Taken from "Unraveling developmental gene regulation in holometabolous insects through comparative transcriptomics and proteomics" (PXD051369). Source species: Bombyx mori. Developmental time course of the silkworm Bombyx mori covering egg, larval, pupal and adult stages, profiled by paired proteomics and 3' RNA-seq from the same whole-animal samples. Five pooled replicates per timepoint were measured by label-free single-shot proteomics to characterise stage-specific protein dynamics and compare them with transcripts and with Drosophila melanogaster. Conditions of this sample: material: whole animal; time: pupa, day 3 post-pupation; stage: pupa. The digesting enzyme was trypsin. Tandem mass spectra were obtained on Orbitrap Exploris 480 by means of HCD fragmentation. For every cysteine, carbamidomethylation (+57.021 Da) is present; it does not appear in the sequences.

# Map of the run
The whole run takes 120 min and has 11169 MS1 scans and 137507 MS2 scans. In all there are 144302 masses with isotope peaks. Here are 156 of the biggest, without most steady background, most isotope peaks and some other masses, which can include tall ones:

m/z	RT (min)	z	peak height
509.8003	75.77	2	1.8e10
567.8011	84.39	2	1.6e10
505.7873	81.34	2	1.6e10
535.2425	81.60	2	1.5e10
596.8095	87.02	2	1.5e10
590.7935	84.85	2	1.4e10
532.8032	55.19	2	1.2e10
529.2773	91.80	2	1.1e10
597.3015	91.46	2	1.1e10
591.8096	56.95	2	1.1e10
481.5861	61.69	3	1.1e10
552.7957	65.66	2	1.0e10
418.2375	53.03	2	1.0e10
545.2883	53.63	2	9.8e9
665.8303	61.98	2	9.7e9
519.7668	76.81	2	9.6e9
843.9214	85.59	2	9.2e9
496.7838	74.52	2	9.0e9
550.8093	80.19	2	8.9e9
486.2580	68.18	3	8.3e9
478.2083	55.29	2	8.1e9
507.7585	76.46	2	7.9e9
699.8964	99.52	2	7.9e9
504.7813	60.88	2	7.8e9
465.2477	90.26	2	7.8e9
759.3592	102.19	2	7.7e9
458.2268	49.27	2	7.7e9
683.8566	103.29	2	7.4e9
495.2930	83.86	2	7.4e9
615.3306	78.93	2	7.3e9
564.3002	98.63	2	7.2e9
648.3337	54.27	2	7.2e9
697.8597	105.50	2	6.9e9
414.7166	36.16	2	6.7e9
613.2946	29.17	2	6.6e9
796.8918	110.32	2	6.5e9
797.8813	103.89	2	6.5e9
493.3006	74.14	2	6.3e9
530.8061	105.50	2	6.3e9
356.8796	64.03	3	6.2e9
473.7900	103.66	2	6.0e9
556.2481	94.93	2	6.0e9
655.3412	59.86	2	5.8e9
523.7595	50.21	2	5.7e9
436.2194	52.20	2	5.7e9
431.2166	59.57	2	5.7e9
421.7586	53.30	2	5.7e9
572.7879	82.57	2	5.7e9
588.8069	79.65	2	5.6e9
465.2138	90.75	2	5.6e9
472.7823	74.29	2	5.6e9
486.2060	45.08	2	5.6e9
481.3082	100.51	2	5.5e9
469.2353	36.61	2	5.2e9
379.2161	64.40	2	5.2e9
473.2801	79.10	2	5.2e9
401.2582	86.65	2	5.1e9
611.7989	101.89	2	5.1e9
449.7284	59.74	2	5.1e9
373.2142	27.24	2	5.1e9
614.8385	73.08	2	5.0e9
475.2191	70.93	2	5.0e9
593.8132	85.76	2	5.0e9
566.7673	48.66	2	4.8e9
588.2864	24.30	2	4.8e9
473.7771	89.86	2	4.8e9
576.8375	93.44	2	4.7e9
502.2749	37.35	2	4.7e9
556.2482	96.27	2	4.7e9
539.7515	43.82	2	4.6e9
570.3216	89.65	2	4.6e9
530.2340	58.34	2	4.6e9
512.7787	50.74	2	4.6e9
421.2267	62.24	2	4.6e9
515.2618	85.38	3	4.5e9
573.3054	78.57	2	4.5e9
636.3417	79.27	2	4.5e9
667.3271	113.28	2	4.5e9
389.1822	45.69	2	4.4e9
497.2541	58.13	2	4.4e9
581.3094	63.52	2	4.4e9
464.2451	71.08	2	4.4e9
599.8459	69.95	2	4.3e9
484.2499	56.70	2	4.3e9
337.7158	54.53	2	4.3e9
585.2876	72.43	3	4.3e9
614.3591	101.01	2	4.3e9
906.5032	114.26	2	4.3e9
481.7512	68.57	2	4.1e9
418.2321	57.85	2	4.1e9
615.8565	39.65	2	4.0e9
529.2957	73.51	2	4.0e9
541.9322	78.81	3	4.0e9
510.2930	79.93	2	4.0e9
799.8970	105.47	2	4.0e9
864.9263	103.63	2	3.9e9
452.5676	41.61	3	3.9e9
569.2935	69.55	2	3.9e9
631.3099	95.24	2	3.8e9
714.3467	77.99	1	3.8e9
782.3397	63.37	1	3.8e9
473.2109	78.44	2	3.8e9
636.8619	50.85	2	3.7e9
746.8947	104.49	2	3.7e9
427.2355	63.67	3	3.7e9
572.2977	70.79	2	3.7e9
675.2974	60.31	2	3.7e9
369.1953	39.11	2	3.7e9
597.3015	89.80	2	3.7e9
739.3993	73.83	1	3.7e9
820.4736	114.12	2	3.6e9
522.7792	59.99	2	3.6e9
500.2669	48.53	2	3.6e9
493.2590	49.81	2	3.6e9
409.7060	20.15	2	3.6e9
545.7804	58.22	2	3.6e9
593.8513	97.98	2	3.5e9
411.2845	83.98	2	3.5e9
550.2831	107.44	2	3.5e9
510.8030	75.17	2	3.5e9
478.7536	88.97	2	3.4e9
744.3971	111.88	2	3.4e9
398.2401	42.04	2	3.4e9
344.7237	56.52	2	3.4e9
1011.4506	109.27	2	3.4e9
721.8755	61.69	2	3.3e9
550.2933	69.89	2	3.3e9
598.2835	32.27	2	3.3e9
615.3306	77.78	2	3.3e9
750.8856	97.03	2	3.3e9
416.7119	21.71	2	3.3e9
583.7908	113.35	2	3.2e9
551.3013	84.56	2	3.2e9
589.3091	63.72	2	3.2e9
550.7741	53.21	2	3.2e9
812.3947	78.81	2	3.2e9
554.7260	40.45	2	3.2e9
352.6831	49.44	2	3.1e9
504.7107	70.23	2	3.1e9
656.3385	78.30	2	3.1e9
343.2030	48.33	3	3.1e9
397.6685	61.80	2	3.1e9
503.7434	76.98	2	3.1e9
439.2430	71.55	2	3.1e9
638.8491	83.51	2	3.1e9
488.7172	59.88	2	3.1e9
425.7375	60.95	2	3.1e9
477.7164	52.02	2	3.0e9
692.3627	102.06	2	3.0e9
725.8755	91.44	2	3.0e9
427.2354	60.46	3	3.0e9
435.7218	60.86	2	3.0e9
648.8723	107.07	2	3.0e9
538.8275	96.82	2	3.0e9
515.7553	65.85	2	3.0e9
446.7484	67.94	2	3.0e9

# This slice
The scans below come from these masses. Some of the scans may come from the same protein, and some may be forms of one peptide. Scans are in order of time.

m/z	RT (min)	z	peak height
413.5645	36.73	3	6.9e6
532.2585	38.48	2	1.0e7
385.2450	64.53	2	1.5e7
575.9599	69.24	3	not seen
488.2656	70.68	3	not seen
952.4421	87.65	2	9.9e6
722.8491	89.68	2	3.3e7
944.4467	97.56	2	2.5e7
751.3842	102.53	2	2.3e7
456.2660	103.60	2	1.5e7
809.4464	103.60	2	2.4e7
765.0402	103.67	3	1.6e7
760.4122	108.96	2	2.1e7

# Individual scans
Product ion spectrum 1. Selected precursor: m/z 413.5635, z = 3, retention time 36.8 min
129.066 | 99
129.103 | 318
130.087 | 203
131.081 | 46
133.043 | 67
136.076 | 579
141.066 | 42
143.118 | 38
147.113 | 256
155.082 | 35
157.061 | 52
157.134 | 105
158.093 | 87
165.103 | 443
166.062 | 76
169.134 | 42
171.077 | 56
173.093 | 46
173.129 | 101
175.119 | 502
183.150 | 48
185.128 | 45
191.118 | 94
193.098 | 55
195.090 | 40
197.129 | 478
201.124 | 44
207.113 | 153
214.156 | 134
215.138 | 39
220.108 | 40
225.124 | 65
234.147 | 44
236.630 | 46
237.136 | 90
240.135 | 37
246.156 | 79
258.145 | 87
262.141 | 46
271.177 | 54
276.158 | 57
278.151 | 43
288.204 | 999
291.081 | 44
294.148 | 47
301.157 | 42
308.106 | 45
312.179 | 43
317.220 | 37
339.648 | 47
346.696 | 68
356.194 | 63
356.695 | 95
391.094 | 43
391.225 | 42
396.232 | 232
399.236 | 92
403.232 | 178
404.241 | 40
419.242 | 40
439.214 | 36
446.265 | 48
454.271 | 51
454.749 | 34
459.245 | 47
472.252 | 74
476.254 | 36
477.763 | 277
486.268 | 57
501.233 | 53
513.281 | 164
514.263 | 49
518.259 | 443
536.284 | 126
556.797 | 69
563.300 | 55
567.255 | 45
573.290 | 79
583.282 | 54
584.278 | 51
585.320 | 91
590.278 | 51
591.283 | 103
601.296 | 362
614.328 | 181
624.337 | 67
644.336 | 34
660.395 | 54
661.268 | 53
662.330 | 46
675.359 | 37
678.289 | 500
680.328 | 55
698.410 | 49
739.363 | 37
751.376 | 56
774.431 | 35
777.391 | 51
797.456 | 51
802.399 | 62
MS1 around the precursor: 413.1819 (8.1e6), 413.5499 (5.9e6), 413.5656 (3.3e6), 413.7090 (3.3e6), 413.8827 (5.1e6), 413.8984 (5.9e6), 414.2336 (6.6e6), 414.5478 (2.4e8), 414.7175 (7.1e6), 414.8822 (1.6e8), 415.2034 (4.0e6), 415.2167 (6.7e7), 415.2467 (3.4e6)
Best hit: LAEQHTIAVEK - highly likely
Protein: Ribosomal RNA-processing protein 43 (A0A8R2ALX0)
Fragment assignments: 129.103 y1-H2O; 130.087 y1-NH3; 147.113 y1; 157.134 a2; 185.128 b2; 258.145 y2-H2O; 276.158 y2; 399.236 y7(2+); 446.265 y4; 454.749 y8-NH3(2+); 563.300 y10(2+); 660.395 y6; 662.330 b6-H2O; 680.328 b6; 797.456 y7

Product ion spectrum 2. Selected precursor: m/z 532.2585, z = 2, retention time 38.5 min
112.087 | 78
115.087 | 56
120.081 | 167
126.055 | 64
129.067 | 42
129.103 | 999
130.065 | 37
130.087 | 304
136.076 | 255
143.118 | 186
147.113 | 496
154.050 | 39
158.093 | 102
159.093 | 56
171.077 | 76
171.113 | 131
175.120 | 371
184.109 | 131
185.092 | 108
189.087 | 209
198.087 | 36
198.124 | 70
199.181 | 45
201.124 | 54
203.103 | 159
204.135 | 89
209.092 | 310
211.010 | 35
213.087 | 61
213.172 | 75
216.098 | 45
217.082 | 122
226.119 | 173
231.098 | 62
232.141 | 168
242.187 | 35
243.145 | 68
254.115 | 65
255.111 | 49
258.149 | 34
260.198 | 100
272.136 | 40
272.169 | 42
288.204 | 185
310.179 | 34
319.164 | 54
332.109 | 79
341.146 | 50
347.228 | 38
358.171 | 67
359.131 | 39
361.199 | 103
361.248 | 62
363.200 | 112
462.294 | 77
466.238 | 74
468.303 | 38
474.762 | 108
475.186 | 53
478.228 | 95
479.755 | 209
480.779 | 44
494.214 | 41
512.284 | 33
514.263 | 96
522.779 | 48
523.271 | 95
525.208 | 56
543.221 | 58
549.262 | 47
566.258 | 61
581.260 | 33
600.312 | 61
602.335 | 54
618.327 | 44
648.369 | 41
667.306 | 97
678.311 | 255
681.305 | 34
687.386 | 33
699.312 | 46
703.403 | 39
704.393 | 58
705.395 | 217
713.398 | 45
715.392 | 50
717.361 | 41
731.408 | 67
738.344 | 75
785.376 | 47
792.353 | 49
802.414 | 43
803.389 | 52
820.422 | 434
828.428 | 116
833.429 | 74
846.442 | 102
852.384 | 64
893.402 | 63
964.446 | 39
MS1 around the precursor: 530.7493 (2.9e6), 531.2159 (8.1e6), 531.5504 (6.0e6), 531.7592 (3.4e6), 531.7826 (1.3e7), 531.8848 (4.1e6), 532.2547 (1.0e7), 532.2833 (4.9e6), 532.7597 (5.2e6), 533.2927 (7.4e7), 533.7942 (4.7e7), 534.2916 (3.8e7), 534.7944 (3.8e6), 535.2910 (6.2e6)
Best hit: VATNPDFN[Deamidated]GK - almost certain
Protein: GB1/RHD3-type G domain-containing protein (101745423, A0A8R1WJH9)
Fragment assignments: 120.081 immonium F; 129.103 y1-H2O; 130.087 y1-NH3; 143.118 a2; 147.113 y1; 171.113 b2; 204.135 y2; 319.164 y3; 581.260 y5; 678.311 y6; 792.353 y7; 893.402 y8; 964.446 y9

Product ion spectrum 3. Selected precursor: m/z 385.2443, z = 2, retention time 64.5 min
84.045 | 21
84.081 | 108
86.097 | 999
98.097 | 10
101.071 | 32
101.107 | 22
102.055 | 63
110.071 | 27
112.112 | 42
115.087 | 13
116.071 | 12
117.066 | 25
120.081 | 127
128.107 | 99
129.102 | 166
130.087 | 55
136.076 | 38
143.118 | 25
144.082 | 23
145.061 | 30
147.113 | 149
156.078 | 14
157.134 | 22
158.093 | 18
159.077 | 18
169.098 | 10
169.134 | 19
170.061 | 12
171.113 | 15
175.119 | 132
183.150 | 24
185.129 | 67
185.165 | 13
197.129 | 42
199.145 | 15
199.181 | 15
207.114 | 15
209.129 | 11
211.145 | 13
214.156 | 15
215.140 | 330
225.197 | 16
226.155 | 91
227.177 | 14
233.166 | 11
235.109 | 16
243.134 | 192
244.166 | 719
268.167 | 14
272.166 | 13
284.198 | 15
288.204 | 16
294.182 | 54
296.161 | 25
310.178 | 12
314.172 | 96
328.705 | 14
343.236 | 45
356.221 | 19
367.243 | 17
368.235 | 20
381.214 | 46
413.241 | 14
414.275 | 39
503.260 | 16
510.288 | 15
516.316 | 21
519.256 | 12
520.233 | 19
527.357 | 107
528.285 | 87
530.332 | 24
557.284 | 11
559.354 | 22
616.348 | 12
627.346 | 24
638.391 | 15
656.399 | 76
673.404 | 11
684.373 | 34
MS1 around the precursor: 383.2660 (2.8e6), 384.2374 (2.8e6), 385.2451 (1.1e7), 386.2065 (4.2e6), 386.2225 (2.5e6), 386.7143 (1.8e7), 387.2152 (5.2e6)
Best hit: LELAVPK - almost certain
Protein: Ribosomal RNA-processing protein 43 (A0A8R2ALX0)
Fragment assignments: 84.045 immonium E-H2O; 84.081 immonium K-NH3; 86.097 immonium L/I; 101.107 immonium K; 102.055 immonium E; 129.102 y1-H2O; 130.087 y1-NH3; 143.118 internal AV-CO; 147.113 y1; 157.134 internal LA-CO; 169.134 internal VP-CO; 171.113 internal AV; 185.129 internal LA; 197.129 internal VP; 215.140 a2; 226.155 y2-H2O; 243.134 b2; 244.166 y2; 268.167 internal AVP; 284.198 internal LAV; 296.161 internal ELA-H2O; 314.172 internal ELA; 328.705 y6(2+); 343.236 y3; 356.221 b3; 413.241 internal ELAV; 414.275 y4; 527.357 y5; 638.391 y6-H2O; 656.399 y6

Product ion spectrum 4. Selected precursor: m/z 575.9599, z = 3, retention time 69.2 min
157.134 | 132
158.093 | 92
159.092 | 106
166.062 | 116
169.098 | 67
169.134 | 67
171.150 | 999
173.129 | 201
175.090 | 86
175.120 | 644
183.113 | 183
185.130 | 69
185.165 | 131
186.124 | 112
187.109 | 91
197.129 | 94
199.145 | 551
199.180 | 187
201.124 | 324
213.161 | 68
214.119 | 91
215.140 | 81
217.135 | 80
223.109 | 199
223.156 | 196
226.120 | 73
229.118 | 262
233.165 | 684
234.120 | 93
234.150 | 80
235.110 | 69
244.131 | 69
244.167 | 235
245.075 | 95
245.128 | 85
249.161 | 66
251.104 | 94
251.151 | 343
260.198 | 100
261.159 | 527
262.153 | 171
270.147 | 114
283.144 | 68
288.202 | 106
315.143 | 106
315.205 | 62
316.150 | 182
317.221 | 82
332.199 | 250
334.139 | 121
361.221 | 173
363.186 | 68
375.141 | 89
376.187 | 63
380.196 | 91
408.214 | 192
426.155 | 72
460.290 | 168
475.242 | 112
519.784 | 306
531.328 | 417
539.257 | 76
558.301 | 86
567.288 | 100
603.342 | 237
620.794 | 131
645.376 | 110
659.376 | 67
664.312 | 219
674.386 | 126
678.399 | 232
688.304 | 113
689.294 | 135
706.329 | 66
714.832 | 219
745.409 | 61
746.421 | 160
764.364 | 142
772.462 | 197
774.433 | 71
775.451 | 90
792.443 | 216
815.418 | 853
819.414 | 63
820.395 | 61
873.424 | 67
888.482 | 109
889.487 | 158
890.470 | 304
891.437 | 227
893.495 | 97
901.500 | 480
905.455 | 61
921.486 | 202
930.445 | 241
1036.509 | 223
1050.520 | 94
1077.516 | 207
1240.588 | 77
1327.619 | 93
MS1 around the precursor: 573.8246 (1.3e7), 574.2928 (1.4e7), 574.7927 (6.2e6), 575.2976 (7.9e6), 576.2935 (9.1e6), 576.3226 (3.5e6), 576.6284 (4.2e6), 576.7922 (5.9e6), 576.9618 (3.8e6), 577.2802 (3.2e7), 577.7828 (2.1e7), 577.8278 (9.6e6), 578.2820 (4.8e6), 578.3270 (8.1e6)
Best hit: VVVTSYFDPDKYHR - almost certain
Protein: Splicing factor U2AF subunit (Q1HPI9)
Fragment assignments: 158.093 y1-NH3; 171.150 a2; 175.120 y1; 199.145 b2; 408.214 y6(2+); 475.242 y3; 539.257 y8(2+); 603.342 y4; 620.794 y9(2+); 664.312 y10(2+); 714.832 y11(2+); 764.364 y12(2+); 815.418 y6; 930.445 y7; 1077.516 y8; 1240.588 y9; 1327.619 y10
Probable second peptide in the scan: LDENFAVVSR, 2+, precursor 575.30. Ions: 229.118 b2; 262.153 y2; 361.221 y3; 460.290 y4; 531.328 y5; 678.399 y6; 792.443 y7; 921.486 y8; 1036.509 y9

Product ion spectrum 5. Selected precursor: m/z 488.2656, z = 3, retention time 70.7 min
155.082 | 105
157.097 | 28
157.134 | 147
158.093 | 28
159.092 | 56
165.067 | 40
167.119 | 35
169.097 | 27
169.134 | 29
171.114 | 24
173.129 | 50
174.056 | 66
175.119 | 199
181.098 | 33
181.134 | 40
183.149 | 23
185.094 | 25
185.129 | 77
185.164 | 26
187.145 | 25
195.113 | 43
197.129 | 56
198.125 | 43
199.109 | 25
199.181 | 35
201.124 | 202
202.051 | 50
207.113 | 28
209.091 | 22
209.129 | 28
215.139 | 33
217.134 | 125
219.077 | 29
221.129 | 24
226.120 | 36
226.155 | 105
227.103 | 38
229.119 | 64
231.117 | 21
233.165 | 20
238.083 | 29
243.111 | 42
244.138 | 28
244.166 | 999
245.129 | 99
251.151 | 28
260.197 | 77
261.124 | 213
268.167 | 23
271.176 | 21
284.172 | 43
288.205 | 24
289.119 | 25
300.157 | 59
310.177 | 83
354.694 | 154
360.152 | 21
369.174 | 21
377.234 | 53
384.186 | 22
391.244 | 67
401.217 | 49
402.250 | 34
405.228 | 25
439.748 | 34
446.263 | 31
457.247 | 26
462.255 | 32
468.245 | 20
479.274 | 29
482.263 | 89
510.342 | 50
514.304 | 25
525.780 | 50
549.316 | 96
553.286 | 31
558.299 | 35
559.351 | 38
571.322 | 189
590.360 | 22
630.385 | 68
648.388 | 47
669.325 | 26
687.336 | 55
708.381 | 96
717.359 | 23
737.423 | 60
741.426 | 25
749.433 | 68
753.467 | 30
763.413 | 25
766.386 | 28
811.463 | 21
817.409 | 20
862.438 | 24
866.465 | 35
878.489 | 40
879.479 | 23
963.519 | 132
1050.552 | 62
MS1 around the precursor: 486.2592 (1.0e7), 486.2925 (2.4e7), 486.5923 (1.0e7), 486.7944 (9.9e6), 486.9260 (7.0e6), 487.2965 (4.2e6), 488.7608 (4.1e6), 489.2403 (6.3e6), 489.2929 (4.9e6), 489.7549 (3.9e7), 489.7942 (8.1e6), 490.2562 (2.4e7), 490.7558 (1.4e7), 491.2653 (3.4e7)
Best hit: LADISPEFKDSLK - highly likely
Protein: GB1/RHD3-type G domain-containing protein (101745423, A0A8R1WJH9)
Fragment assignments: 157.134 a2; 167.119 b2-H2O; 185.129 b2; 260.197 y2; 300.157 b3; 462.255 y4; 482.263 y8(2+); 525.780 y9(2+); 737.423 y6; 866.465 y7; 963.519 y8; 1050.552 y9

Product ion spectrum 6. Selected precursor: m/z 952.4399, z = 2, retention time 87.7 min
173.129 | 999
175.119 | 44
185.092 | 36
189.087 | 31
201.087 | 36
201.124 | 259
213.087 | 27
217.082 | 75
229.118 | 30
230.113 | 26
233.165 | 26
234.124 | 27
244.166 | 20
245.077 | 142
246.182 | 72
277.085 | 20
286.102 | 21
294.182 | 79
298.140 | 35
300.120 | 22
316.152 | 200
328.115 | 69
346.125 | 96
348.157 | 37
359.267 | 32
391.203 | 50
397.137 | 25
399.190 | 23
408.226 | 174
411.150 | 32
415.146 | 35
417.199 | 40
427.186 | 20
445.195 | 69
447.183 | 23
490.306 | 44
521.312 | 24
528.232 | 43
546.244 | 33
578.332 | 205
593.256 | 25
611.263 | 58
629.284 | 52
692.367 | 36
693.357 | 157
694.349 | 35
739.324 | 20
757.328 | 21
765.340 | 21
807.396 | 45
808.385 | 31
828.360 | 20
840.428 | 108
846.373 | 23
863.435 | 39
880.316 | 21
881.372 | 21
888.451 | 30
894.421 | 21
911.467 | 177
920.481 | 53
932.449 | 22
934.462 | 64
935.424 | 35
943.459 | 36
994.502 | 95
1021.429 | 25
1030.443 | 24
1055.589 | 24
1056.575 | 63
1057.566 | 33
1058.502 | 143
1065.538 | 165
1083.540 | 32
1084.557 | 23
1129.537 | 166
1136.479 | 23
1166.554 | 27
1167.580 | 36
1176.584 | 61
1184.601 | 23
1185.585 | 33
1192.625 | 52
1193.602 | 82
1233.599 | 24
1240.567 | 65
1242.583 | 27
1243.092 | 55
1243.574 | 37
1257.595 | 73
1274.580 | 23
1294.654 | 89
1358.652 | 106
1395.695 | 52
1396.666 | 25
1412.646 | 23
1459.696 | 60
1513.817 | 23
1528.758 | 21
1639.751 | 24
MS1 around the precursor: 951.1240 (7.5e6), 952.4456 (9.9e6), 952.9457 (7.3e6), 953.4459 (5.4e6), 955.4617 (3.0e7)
Best hit: SIDETTQAM[Oxidation]AFDGINFK - almost certain
Protein: Splicing factor U2AF subunit (Q1HPI9)
Fragment assignments: 173.129 a2; 201.124 b2; 217.082 internal DE-CO; 229.118 internal ID; 230.113 internal TQ; 245.077 internal DE; 294.182 y2; 298.140 b3-H2O; 316.152 b3; 328.115 internal DET-H2O; 346.125 internal DET; 391.203 y3-NH3; 408.226 y3; 417.199 a4; 427.186 b4-H2O; 445.195 b4; 521.312 y4; 528.232 b5-H2O; 546.244 b5; 578.332 y5; 629.284 b6-H2O; 693.357 y6; 840.428 y7; 911.467 y8; 994.502 y9-CH4SO; 1058.502 y9; 1065.538 y10-CH4SO; 1129.537 y10; 1193.602 y11-CH4SO; 1240.567 y11-NH3; 1257.595 y11; 1294.654 y12-CH4SO; 1358.652 y12; 1395.695 y13-CH4SO; 1459.696 y13

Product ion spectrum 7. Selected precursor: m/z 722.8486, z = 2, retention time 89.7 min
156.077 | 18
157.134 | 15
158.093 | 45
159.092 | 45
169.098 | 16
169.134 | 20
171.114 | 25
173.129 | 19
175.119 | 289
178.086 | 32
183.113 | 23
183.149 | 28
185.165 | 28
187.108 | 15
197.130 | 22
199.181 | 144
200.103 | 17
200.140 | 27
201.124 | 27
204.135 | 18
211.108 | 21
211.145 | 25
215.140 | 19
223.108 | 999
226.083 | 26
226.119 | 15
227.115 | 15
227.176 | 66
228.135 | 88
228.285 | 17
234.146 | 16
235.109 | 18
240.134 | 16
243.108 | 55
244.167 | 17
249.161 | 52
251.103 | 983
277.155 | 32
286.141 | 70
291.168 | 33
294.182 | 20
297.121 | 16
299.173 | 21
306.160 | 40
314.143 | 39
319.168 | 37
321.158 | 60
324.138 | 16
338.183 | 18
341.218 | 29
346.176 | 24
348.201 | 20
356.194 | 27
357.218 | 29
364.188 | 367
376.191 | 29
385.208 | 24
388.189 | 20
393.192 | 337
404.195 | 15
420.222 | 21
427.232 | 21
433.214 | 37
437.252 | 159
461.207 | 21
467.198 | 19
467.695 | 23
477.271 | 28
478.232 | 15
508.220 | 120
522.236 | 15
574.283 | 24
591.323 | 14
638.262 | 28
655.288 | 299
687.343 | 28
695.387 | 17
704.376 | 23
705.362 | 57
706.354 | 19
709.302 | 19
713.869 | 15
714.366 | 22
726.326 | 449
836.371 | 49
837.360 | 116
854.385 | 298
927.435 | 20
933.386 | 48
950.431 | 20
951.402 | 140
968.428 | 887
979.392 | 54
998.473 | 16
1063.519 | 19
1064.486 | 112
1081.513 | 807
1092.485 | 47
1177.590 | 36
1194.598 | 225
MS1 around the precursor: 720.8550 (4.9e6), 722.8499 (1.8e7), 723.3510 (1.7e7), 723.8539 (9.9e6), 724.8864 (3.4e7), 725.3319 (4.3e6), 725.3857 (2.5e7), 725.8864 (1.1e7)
Best hit: SYILNQAFDSMR - almost certain
Protein: GB1/RHD3-type G domain-containing protein (101745423, A0A8R1WJH9)
Fragment assignments: 158.093 y1-NH3; 175.119 y1; 199.181 internal IL-CO; 200.103 internal QA; 200.140 internal LN-CO; 223.108 a2; 227.176 internal IL; 228.135 internal LN; 243.108 internal NQ; 249.161 internal YI-CO; 251.103 b2; 277.155 internal YI; 306.160 y2; 341.218 internal ILN; 346.176 b3-H2O; 356.194 internal LNQ; 364.188 b3; 393.192 y3; 427.232 internal LNQA; 477.271 b4; 508.220 y4; 574.283 b5-NH3; 638.262 y5-NH3; 655.288 y5; 709.302 y6-NH3; 726.326 y6; 836.371 y7-H2O; 837.360 y7-NH3; 854.385 y7; 951.402 y8-NH3; 968.428 y8; 1064.486 y9-NH3; 1081.513 y9; 1194.598 y10

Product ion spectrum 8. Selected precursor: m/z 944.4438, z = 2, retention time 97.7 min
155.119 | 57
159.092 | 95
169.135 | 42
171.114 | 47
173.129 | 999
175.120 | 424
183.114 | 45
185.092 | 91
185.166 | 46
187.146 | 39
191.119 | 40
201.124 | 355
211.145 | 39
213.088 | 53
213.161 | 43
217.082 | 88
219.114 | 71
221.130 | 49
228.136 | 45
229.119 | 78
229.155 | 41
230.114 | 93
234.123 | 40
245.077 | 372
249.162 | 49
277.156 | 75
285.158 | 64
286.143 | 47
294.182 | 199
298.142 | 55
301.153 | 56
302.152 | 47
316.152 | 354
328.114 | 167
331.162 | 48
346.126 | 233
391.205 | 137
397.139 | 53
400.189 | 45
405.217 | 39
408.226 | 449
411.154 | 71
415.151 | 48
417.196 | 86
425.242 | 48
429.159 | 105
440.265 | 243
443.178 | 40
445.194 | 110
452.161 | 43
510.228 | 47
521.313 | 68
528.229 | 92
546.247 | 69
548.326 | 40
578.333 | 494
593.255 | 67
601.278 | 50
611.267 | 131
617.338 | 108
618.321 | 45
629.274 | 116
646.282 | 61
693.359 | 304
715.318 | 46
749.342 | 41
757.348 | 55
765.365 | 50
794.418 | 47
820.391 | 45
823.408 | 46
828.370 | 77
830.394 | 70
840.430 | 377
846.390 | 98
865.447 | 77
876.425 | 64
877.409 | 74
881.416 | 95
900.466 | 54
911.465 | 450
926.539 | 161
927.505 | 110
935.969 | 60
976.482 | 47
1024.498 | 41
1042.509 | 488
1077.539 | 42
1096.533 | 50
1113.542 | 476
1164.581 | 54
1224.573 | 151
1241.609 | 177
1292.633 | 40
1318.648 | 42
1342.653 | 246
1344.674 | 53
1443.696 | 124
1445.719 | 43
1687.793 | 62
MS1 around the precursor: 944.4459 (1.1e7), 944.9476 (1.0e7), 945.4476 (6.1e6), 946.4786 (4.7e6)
Compared with scan 6, this peptide measures about 15.99 Da lighter. Shared peaks include scan 6's b5, y2, y3, y4, y5, y6, y7 and y8. Shifted by that mass: scan 6's y9 to 1042.509, y10 to 1113.542, y11 to 1241.609, y12 to 1342.653, y13 to 1443.696.
Best hit: SIDETTQAMAFDGINFK - almost certain
Protein: Splicing factor U2AF subunit (Q1HPI9)
Fragment assignments: 171.114 internal GI; 173.129 a2; 183.114 b2-H2O; 191.119 internal AF-CO; 201.124 b2; 217.082 internal DE-CO; 219.114 internal AF; 228.136 internal IN; 229.119 internal ID; 230.114 internal TQ; 245.077 internal DE; 277.156 y2-NH3; 285.158 internal GIN; 286.143 internal DGI; 294.182 y2; 298.142 b3-H2O; 301.153 internal TQA; 316.152 b3; 328.114 internal DET-H2O; 331.162 internal TTQ; 346.126 internal DET; 391.205 y3-NH3; 408.226 y3; 445.194 b4; 521.313 y4; 528.229 b5-H2O; 546.247 b5; 578.333 y5; 629.274 b6-H2O; 693.359 y6; 757.348 b7-H2O; 823.408 y7-NH3; 828.370 b8-H2O; 840.430 y7; 846.390 b8; 911.465 y8; 1024.498 y9-H2O; 1042.509 y9; 1113.542 y10; 1224.573 y11-NH3; 1241.609 y11; 1342.653 y12; 1443.696 y13

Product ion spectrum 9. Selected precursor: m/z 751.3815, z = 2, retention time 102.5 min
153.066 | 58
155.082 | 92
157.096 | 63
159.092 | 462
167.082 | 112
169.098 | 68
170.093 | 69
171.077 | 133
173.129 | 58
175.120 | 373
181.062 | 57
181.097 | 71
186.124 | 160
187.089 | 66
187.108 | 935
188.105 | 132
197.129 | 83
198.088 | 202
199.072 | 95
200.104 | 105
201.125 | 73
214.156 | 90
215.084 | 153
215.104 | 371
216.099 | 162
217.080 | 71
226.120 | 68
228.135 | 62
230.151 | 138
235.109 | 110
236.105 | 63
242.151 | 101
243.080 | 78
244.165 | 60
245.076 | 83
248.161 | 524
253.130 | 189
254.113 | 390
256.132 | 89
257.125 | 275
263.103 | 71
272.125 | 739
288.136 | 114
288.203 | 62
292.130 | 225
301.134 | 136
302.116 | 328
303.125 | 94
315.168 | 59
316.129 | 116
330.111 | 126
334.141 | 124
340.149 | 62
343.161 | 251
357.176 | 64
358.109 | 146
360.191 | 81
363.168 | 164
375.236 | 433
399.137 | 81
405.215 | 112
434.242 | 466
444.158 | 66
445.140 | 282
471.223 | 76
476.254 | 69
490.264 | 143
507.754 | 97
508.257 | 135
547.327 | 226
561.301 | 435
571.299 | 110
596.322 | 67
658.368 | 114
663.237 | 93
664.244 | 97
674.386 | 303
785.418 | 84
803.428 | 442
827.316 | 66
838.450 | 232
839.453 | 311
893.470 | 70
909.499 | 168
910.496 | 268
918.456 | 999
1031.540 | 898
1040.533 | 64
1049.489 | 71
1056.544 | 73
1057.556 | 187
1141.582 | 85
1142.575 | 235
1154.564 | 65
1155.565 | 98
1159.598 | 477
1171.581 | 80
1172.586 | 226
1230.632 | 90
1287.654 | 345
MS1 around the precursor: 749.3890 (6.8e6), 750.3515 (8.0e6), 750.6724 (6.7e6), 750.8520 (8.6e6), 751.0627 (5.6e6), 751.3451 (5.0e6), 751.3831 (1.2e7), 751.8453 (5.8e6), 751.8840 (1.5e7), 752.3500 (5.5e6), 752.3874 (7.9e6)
Best hit: DVGAQLDEIADSIR - almost certain
Protein: GB1/RHD3-type G domain-containing protein (101745423, A0A8R1WJH9)
Fragment assignments: 157.096 internal VG; 173.129 internal SI-CO; 175.120 y1; 187.108 a2; 200.104 internal AQ; 201.125 internal SI; 214.156 internal QL-CO; 215.104 b2; 217.080 internal DE-CO; 228.135 internal VGA; 242.151 internal QL; 245.076 internal DE; 254.113 b3-H2O; 257.125 internal GAQ; 272.125 b3; 288.203 y2; 315.168 a4; 343.161 b4; 357.176 internal QLD; 375.236 y3; 471.223 b5; 490.264 y4; 561.301 y5; 571.299 y10-H2O(2+); 674.386 y6; 785.418 y7-H2O; 803.428 y7; 918.456 y8; 1031.540 y9; 1141.582 y10-H2O; 1142.575 y10-NH3; 1159.598 y10; 1230.632 y11; 1287.654 y12

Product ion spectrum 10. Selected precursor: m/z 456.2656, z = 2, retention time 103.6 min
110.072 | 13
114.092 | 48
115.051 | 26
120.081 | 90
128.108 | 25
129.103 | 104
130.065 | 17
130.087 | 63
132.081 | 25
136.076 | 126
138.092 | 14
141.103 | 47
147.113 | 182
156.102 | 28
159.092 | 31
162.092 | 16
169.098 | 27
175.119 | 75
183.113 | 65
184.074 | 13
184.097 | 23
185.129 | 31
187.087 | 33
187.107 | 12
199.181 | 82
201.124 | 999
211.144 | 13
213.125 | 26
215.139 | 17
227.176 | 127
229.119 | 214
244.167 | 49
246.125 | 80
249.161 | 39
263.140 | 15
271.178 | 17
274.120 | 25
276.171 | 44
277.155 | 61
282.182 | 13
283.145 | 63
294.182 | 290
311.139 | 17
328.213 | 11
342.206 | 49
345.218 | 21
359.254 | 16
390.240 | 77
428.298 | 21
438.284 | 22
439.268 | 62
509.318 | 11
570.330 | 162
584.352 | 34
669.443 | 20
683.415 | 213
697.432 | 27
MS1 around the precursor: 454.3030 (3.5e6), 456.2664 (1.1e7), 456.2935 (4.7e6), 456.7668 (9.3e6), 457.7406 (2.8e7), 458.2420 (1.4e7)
Best hit: DLLLYFK - less likely
Protein: GB1/RHD3-type G domain-containing protein (101745423, A0A8R1WJH9), if the peptide is right
Fragment assignments: 120.081 immonium F; 129.103 y1-H2O; 130.087 y1-NH3; 136.076 immonium Y; 147.113 y1; 199.181 internal LL-CO; 201.124 a2; 227.176 internal LL; 229.119 b2; 276.171 y2-H2O; 277.155 y2-NH3; 283.145 internal YF-CO; 294.182 y2; 311.139 internal YF; 342.206 b3; 390.240 y6-NH3(2+); 570.330 y4; 683.415 y5

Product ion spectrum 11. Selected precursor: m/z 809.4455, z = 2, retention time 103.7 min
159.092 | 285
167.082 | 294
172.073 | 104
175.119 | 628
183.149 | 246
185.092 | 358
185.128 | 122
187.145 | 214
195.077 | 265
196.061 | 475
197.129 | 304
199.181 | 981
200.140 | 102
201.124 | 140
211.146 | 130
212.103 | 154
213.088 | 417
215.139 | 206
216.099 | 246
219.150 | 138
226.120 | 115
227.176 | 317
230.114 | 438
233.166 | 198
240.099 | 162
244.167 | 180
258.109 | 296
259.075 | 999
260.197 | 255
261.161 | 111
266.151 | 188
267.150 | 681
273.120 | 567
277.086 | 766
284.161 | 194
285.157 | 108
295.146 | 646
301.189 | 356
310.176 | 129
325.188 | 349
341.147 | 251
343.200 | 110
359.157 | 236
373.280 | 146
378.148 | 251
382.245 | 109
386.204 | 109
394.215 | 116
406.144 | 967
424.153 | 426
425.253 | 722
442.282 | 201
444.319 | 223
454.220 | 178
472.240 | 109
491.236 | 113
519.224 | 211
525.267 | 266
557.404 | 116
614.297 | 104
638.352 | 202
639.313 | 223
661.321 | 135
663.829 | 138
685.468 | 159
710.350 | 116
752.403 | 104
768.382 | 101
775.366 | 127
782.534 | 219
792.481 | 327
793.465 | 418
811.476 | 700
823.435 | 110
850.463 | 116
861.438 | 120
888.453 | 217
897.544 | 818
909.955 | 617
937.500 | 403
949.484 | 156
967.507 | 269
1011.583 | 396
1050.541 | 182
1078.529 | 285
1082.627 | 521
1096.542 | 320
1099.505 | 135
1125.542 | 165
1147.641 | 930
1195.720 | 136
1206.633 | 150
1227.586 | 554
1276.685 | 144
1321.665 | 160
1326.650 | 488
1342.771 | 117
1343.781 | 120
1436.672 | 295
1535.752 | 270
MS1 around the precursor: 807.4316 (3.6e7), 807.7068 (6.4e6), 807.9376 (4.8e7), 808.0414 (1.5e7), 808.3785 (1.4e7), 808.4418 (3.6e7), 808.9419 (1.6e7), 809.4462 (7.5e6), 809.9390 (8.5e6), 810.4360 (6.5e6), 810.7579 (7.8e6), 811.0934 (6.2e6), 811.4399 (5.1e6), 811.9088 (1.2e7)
Best hit: no confident match
Part of the spectrum fits: ITQEPLSSFENIIK, 2+, precursor 809.94. Ions: 215.139 b2; 260.197 y2; 343.200 b3; 373.280 y3; 472.240 b4; 850.463 y7; 937.500 y8; 1147.641 y10; 1276.685 y11

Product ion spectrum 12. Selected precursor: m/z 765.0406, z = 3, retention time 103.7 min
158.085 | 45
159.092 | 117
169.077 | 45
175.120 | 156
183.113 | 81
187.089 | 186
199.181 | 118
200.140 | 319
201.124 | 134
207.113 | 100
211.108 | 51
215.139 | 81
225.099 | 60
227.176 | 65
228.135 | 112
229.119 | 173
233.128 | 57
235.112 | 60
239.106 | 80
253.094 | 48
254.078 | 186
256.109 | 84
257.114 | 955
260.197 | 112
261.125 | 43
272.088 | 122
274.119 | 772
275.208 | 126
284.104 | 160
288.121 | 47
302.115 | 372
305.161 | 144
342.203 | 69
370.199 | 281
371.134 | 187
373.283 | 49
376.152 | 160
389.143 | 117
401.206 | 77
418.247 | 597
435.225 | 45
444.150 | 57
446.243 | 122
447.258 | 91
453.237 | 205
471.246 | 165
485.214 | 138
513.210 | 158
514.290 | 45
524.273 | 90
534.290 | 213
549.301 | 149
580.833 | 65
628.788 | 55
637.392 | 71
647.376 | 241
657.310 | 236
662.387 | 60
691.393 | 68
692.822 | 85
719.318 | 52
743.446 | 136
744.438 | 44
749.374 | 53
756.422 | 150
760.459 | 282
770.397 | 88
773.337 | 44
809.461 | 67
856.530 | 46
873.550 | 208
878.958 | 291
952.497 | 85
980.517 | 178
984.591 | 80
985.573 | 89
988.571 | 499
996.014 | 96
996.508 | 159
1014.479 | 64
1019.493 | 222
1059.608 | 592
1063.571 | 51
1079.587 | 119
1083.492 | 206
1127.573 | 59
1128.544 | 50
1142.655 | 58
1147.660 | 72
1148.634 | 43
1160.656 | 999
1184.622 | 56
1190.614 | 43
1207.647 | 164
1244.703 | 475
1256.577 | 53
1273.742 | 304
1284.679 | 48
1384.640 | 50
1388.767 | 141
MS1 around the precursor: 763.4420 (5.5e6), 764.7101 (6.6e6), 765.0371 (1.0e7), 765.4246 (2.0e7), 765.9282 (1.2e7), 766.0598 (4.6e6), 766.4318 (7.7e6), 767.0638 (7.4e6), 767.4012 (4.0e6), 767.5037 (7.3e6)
Best hit: DWSFPYDHPYGALGGQQLLK picked at isotope +1 - almost certain
Protein: GB1/RHD3-type G domain-containing protein (101745423, A0A8R1WJH9)
Fragment assignments: 159.092 immonium W; 228.135 internal LGG; 260.197 y2; 274.119 a2; 284.104 b2-H2O; 302.115 b2; 371.134 b3-H2O; 373.283 y3; 376.152 internal PYD; 389.143 b3; 513.210 internal PYDH; 691.393 y13(2+); 743.446 y7; 856.530 y8; 878.958 y16(2+); 952.497 y17(2+); 984.591 y10; 996.014 y18(2+); 996.508 y18(2+)+i; 1147.660 y11; 1244.703 y12

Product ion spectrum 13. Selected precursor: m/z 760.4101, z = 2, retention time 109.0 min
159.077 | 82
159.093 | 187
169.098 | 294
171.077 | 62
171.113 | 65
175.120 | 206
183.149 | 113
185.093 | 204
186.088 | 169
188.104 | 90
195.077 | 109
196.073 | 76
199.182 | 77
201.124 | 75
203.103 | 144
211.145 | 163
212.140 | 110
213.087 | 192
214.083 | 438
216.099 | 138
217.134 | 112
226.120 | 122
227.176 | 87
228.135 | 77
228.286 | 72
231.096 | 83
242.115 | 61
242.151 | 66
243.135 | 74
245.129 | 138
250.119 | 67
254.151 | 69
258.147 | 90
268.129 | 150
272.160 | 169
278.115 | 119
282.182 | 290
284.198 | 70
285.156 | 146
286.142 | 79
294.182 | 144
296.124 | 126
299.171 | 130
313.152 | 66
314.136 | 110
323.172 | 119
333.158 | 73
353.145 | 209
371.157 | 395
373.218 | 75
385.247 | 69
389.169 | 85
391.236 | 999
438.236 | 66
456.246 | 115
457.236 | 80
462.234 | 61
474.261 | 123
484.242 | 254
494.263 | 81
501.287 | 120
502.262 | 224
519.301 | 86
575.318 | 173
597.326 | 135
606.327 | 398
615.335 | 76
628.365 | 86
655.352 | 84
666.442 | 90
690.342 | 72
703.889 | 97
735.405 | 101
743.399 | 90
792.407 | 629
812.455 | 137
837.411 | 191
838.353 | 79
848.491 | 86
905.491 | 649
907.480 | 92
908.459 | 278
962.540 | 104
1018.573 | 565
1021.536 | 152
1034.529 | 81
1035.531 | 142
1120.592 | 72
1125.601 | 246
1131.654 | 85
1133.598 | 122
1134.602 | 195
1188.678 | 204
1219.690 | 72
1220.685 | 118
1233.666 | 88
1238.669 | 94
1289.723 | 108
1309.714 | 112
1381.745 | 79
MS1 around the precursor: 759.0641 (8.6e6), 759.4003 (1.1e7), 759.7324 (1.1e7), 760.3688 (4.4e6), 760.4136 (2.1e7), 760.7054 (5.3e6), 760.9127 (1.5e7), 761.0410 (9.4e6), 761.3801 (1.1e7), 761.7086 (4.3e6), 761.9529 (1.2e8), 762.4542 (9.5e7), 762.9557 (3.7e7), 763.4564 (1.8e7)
Best hit: ETTGLLLWSQPFK - almost certain
Protein: GB1/RHD3-type G domain-containing protein (101745423, A0A8R1WJH9)
Fragment assignments: 159.093 immonium W; 203.103 a2; 213.087 b2-H2O; 231.096 b2; 254.151 internal TGL-H2O; 272.160 internal TGL; 284.198 internal GLL; 294.182 y2; 313.152 internal SQP; 314.136 b3-H2O; 371.157 b4-H2O; 385.247 internal TGLL; 389.169 b4; 391.236 y3; 484.242 b5-H2O; 501.287 y4-H2O; 502.262 y4-NH3; 519.301 y4; 597.326 b6-H2O; 606.327 y5; 615.335 b6; 792.407 y6; 905.491 y7; 1018.573 y8; 1131.654 y9; 1188.678 y10; 1289.723 y11
Probable second peptide in the scan: IPAIYNIQLAFEK, 2+, precursor 760.43. Ions: 211.145 b2; 282.182 b3; 494.263 y4; 735.405 y6; 848.491 y7; 962.540 y8; 1125.601 y9; 1309.714 y11

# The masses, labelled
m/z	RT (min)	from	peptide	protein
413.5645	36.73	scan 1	LAEQHTIAVEK	Ribosomal RNA-processing protein 43 (A0A8R2ALX0)
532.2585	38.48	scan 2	VATNPDFN[Deamidated]GK	GB1/RHD3-type G domain-containing protein (A0A8R1WJH9)
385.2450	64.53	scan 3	LELAVPK	Ribosomal RNA-processing protein 43 (A0A8R2ALX0)
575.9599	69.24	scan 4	VVVTSYFDPDKYHR	Splicing factor U2AF subunit (Q1HPI9)
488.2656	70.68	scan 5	LADISPEFKDSLK	GB1/RHD3-type G domain-containing protein (A0A8R1WJH9)
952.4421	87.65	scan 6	SIDETTQAM[Oxidation]AFDGINFK	Splicing factor U2AF subunit (Q1HPI9)
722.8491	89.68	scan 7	SYILNQAFDSMR	GB1/RHD3-type G domain-containing protein (A0A8R1WJH9)
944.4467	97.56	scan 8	SIDETTQAMAFDGINFK	Splicing factor U2AF subunit (Q1HPI9)
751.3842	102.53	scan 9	DVGAQLDEIADSIR	GB1/RHD3-type G domain-containing protein (A0A8R1WJH9)
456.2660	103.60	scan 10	DLLLYFK (only a guess)	GB1/RHD3-type G domain-containing protein (A0A8R1WJH9), if the peptide is right
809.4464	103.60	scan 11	unknown	-
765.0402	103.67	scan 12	DWSFPYDHPYGALGGQQLLK picked at isotope +1	GB1/RHD3-type G domain-containing protein (A0A8R1WJH9)
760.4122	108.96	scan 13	ETTGLLLWSQPFK	GB1/RHD3-type G domain-containing protein (A0A8R1WJH9)

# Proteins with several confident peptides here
- Scans 1 and 3: 2 peptides of Ribosomal RNA-processing protein 43 (A0A8R2ALX0). These scans cover residues 64-70 and 260-270 of its 283 residues.
- Scans 2, 5, 7, 9, 12 and 13: 6 peptides of GB1/RHD3-type G domain-containing protein (101745423, A0A8R1WJH9). These scans cover residues 103-115, 202-221, 260-282 and 486-511 of its 528 residues. Scan 10 may belong here too.
- Scans 4, 6 and 8: 2 peptides of Splicing factor U2AF subunit (Q1HPI9). These scans cover residues 154-170 and 401-414 of its 417 residues.